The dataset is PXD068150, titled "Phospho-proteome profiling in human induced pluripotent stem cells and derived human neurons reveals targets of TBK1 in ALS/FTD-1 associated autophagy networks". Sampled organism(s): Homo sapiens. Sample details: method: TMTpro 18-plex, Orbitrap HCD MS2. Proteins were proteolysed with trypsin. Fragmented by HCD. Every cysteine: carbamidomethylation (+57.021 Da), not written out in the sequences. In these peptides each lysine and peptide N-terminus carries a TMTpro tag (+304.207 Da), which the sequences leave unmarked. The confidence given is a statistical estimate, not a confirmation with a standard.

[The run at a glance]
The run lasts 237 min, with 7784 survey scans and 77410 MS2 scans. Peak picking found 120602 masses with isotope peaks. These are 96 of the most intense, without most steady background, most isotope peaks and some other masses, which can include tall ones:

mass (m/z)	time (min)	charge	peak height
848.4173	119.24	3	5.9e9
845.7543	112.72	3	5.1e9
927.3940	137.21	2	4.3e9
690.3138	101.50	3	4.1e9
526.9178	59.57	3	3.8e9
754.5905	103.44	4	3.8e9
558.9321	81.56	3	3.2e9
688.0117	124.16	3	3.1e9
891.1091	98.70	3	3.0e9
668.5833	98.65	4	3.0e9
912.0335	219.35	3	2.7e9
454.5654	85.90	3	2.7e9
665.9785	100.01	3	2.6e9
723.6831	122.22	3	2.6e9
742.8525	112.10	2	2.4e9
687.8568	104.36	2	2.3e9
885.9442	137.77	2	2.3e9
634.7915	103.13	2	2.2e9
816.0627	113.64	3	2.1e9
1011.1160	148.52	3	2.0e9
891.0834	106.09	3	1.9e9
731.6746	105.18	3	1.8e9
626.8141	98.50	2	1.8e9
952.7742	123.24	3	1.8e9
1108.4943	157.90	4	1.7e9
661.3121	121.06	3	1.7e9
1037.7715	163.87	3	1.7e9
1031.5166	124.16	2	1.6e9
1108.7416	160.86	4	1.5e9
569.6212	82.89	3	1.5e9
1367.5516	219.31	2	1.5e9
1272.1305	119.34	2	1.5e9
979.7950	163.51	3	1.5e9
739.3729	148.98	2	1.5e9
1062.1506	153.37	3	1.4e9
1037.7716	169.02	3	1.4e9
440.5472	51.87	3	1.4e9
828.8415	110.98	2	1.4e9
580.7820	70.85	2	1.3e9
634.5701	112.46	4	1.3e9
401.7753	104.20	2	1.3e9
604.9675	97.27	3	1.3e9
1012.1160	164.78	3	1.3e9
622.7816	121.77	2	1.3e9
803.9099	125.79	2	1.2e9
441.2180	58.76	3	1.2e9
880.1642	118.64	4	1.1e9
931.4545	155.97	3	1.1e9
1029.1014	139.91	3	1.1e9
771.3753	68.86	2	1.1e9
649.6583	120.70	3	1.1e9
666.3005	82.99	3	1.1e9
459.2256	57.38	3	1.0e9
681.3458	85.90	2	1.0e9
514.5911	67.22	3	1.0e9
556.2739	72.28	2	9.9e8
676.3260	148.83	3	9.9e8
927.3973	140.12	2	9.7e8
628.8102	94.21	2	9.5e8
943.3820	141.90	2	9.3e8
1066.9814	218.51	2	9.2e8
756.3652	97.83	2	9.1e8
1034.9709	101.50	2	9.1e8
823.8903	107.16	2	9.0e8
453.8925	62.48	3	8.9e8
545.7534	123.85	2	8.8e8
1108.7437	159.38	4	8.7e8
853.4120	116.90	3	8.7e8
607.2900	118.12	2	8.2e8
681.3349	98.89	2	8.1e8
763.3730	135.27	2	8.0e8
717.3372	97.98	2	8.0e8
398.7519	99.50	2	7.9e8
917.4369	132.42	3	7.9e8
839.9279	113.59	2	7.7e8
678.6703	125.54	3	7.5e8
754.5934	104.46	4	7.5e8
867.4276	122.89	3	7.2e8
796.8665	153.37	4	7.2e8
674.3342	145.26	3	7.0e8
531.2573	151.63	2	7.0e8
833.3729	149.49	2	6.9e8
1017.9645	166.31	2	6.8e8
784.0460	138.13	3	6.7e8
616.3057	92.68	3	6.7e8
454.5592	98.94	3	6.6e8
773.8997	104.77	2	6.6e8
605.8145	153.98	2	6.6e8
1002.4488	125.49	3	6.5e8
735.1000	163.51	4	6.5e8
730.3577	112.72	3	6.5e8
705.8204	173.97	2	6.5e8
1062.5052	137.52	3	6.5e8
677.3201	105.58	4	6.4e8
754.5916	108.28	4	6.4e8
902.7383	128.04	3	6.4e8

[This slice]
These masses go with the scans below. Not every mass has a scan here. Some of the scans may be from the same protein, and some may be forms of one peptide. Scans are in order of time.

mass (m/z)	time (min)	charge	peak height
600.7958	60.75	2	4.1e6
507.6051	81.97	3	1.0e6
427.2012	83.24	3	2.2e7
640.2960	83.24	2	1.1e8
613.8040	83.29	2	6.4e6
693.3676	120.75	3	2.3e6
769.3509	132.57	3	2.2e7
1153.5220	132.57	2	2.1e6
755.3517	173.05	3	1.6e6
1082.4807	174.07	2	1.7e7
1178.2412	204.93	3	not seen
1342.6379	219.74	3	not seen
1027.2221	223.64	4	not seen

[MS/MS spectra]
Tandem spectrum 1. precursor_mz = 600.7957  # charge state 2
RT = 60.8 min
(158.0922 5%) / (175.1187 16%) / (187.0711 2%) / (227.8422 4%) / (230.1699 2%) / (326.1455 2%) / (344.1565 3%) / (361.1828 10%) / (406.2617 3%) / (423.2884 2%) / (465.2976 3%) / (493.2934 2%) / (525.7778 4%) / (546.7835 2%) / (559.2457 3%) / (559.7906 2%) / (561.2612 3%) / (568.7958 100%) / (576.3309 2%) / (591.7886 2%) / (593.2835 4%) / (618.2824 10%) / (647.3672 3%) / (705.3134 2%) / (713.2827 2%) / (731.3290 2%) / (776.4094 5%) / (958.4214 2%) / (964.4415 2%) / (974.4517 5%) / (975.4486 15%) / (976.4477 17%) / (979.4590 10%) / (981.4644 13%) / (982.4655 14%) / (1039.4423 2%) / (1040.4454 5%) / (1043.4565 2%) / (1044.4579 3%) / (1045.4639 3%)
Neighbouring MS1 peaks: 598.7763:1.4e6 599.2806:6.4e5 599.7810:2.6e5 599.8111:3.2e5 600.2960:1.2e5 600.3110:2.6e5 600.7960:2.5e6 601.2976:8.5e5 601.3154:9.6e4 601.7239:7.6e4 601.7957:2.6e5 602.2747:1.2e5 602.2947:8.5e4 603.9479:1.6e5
Possible sequences:
1) TSM(ox)AEGER	99%
From: DNA-directed RNA polymerases I and III subunit RPAC2 (POLR1D, P0DPB6)
Ion assignments:
158.0922  y1-NH3
175.1187  y1
344.1565  y3-NH3
361.1828  y3
406.2617  b1
465.2976  a2
493.2934  b2
561.2612  y5
568.7958  prec-CH4SO²⁺
576.3309  b3-CH4SO
591.7886  prec-H2O²⁺
647.3672  b4-CH4SO
731.3290  y7-CH4SO
776.4094  b5-CH4SO

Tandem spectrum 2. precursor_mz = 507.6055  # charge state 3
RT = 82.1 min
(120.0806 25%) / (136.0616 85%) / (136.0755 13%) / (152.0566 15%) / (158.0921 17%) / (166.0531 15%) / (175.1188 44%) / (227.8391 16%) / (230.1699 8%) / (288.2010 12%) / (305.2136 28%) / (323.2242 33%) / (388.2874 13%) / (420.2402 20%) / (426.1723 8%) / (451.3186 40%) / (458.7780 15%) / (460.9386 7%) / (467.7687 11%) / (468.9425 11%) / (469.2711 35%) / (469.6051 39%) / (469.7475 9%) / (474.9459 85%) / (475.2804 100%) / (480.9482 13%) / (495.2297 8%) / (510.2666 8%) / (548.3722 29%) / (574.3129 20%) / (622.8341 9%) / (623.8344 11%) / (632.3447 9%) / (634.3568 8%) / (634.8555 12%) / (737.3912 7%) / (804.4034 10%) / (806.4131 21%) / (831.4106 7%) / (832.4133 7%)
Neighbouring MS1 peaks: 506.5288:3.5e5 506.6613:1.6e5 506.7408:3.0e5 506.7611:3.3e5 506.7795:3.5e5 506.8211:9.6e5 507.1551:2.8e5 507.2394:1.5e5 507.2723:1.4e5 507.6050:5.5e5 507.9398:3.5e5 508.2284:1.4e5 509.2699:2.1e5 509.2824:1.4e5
Possible sequences:
1) RRS(ph)NLFTSR	50%
2) RRS(ph)NIFTSR	50%
These differ only by I and L, which have the same mass.
From: Arf-GAP with GTPase, ANK repeat and PH domain-containing protein 1 (AGAP1, Q9UPQ3) (or a close relative)
Ion assignments (top candidate):
120.0806  imm F
158.0921  y1-NH3
175.1188  y1
305.2136  whole tag
474.9459  prec-H3PO4³⁺
475.2804  prec-H3PO4³⁺ iso1
510.2666  y4
737.3912  y6
806.4131  y7-H3PO4

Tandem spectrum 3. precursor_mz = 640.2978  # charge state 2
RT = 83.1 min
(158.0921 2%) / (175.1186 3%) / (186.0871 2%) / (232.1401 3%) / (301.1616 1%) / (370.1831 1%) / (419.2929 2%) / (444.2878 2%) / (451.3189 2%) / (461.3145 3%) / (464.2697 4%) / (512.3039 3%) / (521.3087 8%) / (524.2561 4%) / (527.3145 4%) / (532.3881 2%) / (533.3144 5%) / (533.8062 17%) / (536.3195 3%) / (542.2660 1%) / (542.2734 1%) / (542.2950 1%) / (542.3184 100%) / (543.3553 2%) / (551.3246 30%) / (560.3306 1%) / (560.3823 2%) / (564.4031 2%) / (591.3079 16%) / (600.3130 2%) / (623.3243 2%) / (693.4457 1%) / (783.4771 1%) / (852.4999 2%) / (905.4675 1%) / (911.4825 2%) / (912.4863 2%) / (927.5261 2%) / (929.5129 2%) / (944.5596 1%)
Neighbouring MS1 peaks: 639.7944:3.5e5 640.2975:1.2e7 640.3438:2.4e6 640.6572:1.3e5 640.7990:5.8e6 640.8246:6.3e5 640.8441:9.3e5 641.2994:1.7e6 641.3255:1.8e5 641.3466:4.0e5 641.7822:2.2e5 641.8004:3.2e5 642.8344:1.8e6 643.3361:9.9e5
Possible sequences:
1) RVPGS(ph)S(ph)GR	90%
From: Serine/threonine-protein kinase OSR1 (OXSR1, O95747)
Ion assignments:
158.0921  y1-NH3
175.1186  y1
232.1401  y2
301.1616  y3-H3PO4
461.3145  b1
532.3881  a2
543.3553  b2-NH3
560.3823  b2
591.3079  prec-H3PO4²⁺
783.4771  b5-H3PO4

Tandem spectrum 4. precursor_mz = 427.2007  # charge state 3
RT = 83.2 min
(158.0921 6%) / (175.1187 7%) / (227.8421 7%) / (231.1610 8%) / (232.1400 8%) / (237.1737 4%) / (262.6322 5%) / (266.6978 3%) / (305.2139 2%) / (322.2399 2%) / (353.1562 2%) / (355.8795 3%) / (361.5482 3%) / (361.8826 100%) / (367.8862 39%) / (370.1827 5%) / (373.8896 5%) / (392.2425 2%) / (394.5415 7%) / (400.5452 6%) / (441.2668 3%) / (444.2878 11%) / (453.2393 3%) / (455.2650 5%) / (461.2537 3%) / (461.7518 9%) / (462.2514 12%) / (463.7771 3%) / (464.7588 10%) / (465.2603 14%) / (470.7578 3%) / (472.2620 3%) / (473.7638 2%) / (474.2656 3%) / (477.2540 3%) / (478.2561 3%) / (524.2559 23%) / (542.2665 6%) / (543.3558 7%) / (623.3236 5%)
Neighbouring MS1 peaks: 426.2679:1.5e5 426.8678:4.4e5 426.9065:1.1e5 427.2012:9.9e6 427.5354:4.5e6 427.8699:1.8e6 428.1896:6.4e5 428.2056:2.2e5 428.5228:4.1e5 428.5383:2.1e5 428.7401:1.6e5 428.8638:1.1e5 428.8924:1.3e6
Possible sequences:
1) RVPGS(ph)S(ph)GR	90%
From: Serine/threonine-protein kinase OSR1 (OXSR1, O95747)
Ion assignments:
158.0921  y1-NH3
175.1187  y1
231.1610  b1²⁺
232.1400  y2
305.2139  whole tag
392.2425  b5-H3PO4²⁺
394.5415  prec-H3PO4³⁺
543.3558  b2-NH3

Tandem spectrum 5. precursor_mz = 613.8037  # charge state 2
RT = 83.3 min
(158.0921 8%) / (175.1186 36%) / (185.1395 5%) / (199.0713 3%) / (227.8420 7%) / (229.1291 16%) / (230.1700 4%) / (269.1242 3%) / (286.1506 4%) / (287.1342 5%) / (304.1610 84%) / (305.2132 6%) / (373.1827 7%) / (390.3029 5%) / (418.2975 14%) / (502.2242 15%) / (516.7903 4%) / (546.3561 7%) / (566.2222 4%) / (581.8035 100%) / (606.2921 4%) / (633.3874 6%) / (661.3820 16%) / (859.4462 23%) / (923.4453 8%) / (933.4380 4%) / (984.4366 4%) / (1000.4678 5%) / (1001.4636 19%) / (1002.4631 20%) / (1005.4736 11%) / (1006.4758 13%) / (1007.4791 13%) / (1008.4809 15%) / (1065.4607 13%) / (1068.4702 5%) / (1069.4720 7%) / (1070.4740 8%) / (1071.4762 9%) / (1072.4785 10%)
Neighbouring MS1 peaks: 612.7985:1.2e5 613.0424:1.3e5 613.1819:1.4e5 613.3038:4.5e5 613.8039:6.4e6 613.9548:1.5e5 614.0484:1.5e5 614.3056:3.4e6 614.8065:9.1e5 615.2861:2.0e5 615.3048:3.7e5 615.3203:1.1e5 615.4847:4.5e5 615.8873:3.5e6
Possible sequences:
1) LQDM(ox)DER	99%
From: Cdc42-interacting protein 4 (TRIP10, Q15642)
Ion assignments:
158.0921  y1-NH3
175.1186  y1
286.1506  y2-H2O
287.1342  y2-NH3
304.1610  y2
305.2132  whole tag
390.3029  a1
418.2975  b1
502.2242  y4-CH4SO
546.3561  b2
566.2222  y4
581.8035  prec-CH4SO²⁺
633.3874  a3
661.3820  b3
859.4462  b5-CH4SO
923.4453  b5

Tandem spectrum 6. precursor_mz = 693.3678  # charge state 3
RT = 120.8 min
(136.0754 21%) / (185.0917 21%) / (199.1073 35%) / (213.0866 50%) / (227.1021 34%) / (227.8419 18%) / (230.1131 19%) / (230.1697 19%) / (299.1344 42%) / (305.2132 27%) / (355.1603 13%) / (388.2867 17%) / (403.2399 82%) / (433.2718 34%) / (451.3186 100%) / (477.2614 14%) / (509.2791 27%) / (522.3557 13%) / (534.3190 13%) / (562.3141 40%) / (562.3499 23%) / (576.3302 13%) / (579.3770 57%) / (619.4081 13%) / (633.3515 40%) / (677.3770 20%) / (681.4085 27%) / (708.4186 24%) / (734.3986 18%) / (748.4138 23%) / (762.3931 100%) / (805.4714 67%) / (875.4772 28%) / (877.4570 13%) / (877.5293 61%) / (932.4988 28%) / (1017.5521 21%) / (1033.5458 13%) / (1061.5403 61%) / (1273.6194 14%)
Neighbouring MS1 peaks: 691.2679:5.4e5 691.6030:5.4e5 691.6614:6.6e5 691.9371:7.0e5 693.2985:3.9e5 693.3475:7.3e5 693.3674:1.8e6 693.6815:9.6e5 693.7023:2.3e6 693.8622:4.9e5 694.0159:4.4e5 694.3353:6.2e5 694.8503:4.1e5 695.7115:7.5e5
Possible sequences:
1) QEAELGEPDPEQK	99%
From: Myosin phosphatase Rho-interacting protein (MPRIP, Q6WCQ1)
Ion assignments:
185.0917  internal PD-CO
199.1073  internal EP-CO
213.0866  internal PD
227.1021  internal EP
305.2132  whole tag
355.1603  internal PEQ
403.2399  y4²⁺
433.2718  b1
451.3186  y1
509.2791  y6²⁺
534.3190  a2
562.3141  b2
562.3499  y2-NH3
579.3770  y2
633.3515  b3
708.4186  y3
734.3986  a4
762.3931  b4
805.4714  y4
875.4772  b5
932.4988  b6
1017.5521  y6
1033.5458  a7
1061.5403  b7
1273.6194  b9

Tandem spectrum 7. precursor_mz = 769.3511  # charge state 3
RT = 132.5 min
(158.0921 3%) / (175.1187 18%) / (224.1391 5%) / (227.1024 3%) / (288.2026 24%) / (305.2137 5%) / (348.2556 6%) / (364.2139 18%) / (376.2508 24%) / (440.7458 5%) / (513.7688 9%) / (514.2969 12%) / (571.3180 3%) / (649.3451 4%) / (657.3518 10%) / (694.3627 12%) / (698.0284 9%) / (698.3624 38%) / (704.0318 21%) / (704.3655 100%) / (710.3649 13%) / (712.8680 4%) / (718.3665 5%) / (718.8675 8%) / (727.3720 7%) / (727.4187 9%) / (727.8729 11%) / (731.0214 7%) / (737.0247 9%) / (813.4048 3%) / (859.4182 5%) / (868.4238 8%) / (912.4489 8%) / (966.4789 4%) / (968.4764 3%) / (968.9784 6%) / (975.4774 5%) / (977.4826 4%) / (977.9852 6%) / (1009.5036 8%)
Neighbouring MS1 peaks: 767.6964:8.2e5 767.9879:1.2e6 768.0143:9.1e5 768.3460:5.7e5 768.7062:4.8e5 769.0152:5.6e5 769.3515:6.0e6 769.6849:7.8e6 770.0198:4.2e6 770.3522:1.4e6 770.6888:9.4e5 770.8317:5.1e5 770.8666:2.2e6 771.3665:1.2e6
Possible sequences:
1) APS(ph)DSS(ph)LGTPSDGRPELR	50%
2) APS(ph)DS(ph)SLGTPSDGRPELR	30%
3) APS(ph)DSSLGT(ph)PSDGRPELR	5%
These differ only in where the modification sits.
From: Cdc42-interacting protein 4 (TRIP10, Q15642)
Ion assignments (top candidate):
158.0921  y1-NH3
175.1187  y1
288.2026  y2
305.2137  whole tag
348.2556  a1
364.2139  y6²⁺
376.2508  b1
513.7688  y9²⁺
514.2969  y4
649.3451  y12²⁺
657.3518  b4-H3PO4
727.3720  y14-H3PO4²⁺
727.4187  y6
727.8729  y14-H3PO4²⁺ iso1
912.4489  y8-NH3
1009.5036  y9-NH3

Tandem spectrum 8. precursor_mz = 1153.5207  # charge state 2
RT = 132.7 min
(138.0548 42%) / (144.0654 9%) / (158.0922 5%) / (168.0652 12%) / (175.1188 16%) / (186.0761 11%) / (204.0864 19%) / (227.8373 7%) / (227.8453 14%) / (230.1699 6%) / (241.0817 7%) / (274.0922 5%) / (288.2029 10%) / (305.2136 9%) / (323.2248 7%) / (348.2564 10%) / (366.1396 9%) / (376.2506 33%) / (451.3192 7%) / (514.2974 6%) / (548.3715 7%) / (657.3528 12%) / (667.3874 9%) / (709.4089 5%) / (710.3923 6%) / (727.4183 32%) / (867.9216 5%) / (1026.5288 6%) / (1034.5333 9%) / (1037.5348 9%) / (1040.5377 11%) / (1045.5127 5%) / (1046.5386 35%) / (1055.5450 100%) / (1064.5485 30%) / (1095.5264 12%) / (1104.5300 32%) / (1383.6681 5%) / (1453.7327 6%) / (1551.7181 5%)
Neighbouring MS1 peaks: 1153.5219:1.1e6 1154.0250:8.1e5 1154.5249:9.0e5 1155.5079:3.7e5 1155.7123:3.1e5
Possible sequences:
1) APS(ph)DSSLGT(ph)PSDGRPELR	60%
2) APS(ph)DSS(ph)LGTPSDGRPELR	10%
3) APS(ph)DS(ph)SLGTPSDGRPELR	10%
4) APS(ph)DSSLGTPS(ph)DGRPELR	5%
5) other	15%
These differ only in where the modification sits.
From: Cdc42-interacting protein 4 (TRIP10, Q15642)
Ion assignments (top candidate):
158.0922  y1-NH3
175.1188  y1
288.2029  y2
305.2136  whole tag
348.2564  a1
376.2506  b1
514.2974  y4
657.3528  b4-H3PO4
709.4089  y6-H2O
710.3923  y6-NH3
727.4183  y6
1026.5288  y9
1104.5300  prec-H3PO4²⁺
1453.7327  y14-H3PO4
1551.7181  y14

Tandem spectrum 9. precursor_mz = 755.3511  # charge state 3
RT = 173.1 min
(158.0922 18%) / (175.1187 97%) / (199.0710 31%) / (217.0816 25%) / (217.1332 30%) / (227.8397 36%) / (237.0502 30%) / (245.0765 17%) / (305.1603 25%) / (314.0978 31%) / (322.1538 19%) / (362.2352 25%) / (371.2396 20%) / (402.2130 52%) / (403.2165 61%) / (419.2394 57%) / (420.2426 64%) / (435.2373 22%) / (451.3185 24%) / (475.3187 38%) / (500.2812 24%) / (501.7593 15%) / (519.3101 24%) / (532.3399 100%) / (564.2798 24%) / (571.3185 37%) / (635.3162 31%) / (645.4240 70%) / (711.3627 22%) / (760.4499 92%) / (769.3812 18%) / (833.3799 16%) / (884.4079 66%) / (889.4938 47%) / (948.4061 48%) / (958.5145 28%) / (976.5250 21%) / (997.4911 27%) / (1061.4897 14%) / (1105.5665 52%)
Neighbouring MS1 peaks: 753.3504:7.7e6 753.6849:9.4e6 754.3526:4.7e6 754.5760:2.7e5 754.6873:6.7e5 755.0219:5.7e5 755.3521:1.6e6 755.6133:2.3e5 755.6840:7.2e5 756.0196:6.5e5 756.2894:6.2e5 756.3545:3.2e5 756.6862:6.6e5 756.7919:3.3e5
Possible sequences:
1) GIGLDESELDS(ph)EAELM(ox)R	99%
From: Trimethylguanosine synthase (TGS1, Q96RS0)
Ion assignments:
158.0922  y1-NH3
175.1187  y1
199.0710  internal ES-H2O
217.0816  internal ES
245.0765  internal DE
322.1538  y2
362.2352  b1
371.2396  y3-CH4SO
435.2373  y3
475.3187  b2
500.2812  y4-CH4SO
532.3399  b3
564.2798  y4
571.3185  y5-CH4SO
635.3162  y5
645.4240  b4
760.4499  b5
833.3799  y7-H3PO4
889.4938  b6
948.4061  y8-H3PO4
958.5145  b7-H2O
976.5250  b7
1061.4897  y9-H3PO4
1105.5665  b8

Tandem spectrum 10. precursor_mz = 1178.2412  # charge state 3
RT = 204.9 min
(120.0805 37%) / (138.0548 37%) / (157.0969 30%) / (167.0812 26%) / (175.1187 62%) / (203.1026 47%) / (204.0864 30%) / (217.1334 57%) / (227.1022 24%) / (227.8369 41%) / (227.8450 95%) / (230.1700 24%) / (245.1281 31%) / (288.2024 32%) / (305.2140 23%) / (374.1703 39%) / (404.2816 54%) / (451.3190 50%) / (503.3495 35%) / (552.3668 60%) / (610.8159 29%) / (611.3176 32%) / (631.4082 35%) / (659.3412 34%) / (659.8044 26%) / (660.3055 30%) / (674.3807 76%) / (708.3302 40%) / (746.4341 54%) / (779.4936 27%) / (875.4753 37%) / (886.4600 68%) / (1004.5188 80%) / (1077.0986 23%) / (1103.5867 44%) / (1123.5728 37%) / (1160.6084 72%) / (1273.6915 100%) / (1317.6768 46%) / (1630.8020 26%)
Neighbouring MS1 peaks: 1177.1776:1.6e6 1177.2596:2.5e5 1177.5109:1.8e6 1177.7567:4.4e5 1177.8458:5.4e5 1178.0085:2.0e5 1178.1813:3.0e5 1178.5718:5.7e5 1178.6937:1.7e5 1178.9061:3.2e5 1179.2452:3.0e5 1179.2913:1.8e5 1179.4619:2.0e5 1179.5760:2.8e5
Possible sequences:
1) VVQDEEVGLPFEASPESPPPAS(ph)PDGVTEIR	99%
From: Protein Niban 2 (NIBAN2, Q96TA1)
Ion assignments:
120.0805  imm F
157.0969  internal VG
175.1187  y1
217.1334  internal PF-CO
227.1022  internal PE
245.1281  internal PF
288.2024  y2
305.2140  whole tag
374.1703  internal PFE
404.2816  b1
503.3495  b2
610.8159  y12-H3PO4²⁺
611.3176  y12-H3PO4²⁺ iso1
631.4082  b3
659.3412  y13-H3PO4²⁺
659.8044  y12²⁺
660.3055  y12²⁺ iso1
674.3807  y6
708.3302  y13²⁺
746.4341  b4
875.4753  b5
886.4600  y8
1004.5188  b6
1103.5867  b7
1123.5728  y11-H3PO4
1160.6084  b8
1273.6915  b9
1317.6768  y13-H3PO4
1630.8020  y16-H3PO4

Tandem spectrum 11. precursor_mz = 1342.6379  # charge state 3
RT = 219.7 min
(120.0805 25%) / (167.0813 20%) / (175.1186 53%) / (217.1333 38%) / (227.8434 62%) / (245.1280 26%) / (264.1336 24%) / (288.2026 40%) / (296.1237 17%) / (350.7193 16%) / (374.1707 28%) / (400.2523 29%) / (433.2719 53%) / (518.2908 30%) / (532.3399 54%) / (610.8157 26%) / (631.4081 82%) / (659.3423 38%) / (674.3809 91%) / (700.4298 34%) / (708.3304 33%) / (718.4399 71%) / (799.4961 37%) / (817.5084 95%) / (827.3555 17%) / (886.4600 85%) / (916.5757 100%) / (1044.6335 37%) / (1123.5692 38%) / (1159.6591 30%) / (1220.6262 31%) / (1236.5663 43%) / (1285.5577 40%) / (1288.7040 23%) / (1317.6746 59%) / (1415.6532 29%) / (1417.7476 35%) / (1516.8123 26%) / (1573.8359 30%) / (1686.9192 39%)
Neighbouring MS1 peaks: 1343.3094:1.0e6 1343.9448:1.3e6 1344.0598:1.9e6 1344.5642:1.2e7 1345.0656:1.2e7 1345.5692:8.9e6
Relative to scan 10, the neutral mass is about 493.19 Da heavier. The peaks in common include scan 10's y1, y2, y6, y8 and y13²⁺.
Possible sequences:
1) QVVSVVQDEEVGLPFEASPES(ph)PPPAS(ph)PDGVTEIR	70%
2) QVVSVVQDEEVGLPFEAS(ph)PESPPPAS(ph)PDGVTEIR	30%
These differ only in where the modification sits.
From: Protein Niban 2 (NIBAN2, Q96TA1)
Ion assignments (top candidate):
120.0805  imm F
175.1186  y1
217.1333  internal PF-CO
245.1280  internal PF
288.2026  y2
374.1707  internal PFE
433.2719  b1
518.2908  y4
532.3399  b2
610.8157  y12-H3PO4²⁺
631.4081  b3
659.3423  y13-H3PO4²⁺
674.3809  y6
700.4298  b4-H2O
708.3304  y13²⁺
718.4399  b4
799.4961  b5-H2O
817.5084  b5
886.4600  y8
916.5757  b6
1044.6335  b7
1123.5692  y11-H3PO4
1159.6591  b8
1220.6262  y12-H3PO4
1288.7040  b9
1317.6746  y13-H3PO4
1415.6532  y13
1417.7476  b10
1516.8123  b11
1573.8359  b12
1686.9192  b13

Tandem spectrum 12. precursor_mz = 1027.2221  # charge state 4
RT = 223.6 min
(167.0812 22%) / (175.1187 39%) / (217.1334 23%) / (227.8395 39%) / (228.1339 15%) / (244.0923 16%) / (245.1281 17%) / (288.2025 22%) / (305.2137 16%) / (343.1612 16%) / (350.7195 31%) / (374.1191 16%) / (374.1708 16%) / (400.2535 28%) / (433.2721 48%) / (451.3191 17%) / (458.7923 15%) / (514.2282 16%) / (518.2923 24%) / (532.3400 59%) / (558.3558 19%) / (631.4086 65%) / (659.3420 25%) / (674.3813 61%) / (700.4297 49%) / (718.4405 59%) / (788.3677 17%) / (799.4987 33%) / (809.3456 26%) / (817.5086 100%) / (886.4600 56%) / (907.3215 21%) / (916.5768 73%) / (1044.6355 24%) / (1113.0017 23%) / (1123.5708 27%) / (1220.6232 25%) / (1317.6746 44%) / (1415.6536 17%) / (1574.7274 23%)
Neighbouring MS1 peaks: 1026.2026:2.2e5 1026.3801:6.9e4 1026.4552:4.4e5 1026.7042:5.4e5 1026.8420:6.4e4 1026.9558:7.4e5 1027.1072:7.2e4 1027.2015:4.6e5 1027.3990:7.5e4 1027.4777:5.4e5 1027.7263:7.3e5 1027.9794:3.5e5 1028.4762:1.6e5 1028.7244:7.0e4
Against scan 10, this peptide measures about 573.16 Da heavier. Recurring here: that scan's y1, y2, y6 and y8.
Possible sequences:
1) QVVSVVQDEEVGLPFEAS(ph)PES(ph)PPPAS(ph)PDGVTEIR	65%
2) other	35%
From: Protein Niban 2 (NIBAN2, Q96TA1), if the peptide is right
Ion assignments:
175.1187  y1
217.1334  internal PF-CO
228.1339  internal VQ
244.0923  internal QD
245.1281  internal PF
288.2025  y2
305.2137  whole tag
343.1612  internal VQD
374.1191  internal DEE
374.1708  internal PFE
433.2721  b1
518.2923  y4
532.3400  b2
631.4086  b3
659.3420  y13-H3PO4²⁺
674.3813  y6
700.4297  b4-H2O
718.4405  b4
799.4987  b5-H2O
817.5086  b5
886.4600  y8
916.5768  b6
1044.6355  b7
1123.5708  y11-H3PO4
1220.6232  y12-H3PO4
1317.6746  y13-H3PO4
1415.6536  y13

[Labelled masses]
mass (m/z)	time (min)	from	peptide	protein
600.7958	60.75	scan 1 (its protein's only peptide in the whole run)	TSM(ox)AEGER	POLR1D (rests on one peptide)
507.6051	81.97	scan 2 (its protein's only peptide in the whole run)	RRS(ph)NLFTSR (I or L uncertain)	AGAP1 (or a close relative) (rests on one peptide)
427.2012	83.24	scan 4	RVPGS(ph)S(ph)GR	OXSR1
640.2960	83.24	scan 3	RVPGS(ph)S(ph)GR	OXSR1
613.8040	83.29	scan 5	LQDM(ox)DER	TRIP10
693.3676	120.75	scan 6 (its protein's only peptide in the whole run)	QEAELGEPDPEQK	MPRIP (rests on one peptide)
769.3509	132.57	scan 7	APS(ph)DSS(ph)LGTPSDGRPELR (site uncertain)	TRIP10
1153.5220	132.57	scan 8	APS(ph)DSSLGT(ph)PSDGRPELR (site uncertain)	TRIP10
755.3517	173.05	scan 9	GIGLDESELDS(ph)EAELM(ox)R	TGS1
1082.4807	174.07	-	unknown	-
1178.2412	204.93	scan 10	VVQDEEVGLPFEASPESPPPAS(ph)PDGVTEIR	NIBAN2
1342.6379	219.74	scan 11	QVVSVVQDEEVGLPFEASPES(ph)PPPAS(ph)PDGVTEIR (site uncertain)	NIBAN2
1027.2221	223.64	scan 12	QVVSVVQDEEVGLPFEAS(ph)PES(ph)PPPAS(ph)PDGVTEIR (uncertain)	NIBAN2, if the peptide is right

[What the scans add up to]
- Scans 5, 7 and 8: 2 peptides of Cdc42-interacting protein 4 (TRIP10, Q15642). These scans cover residues 216-222 and 294-311 of its 601 residues.
- Scans 10 and 11: 2 peptides of Protein Niban 2 (NIBAN2, Q96TA1). These scans cover residues 621-654 of its 746 residues. Scan 12 may belong here too.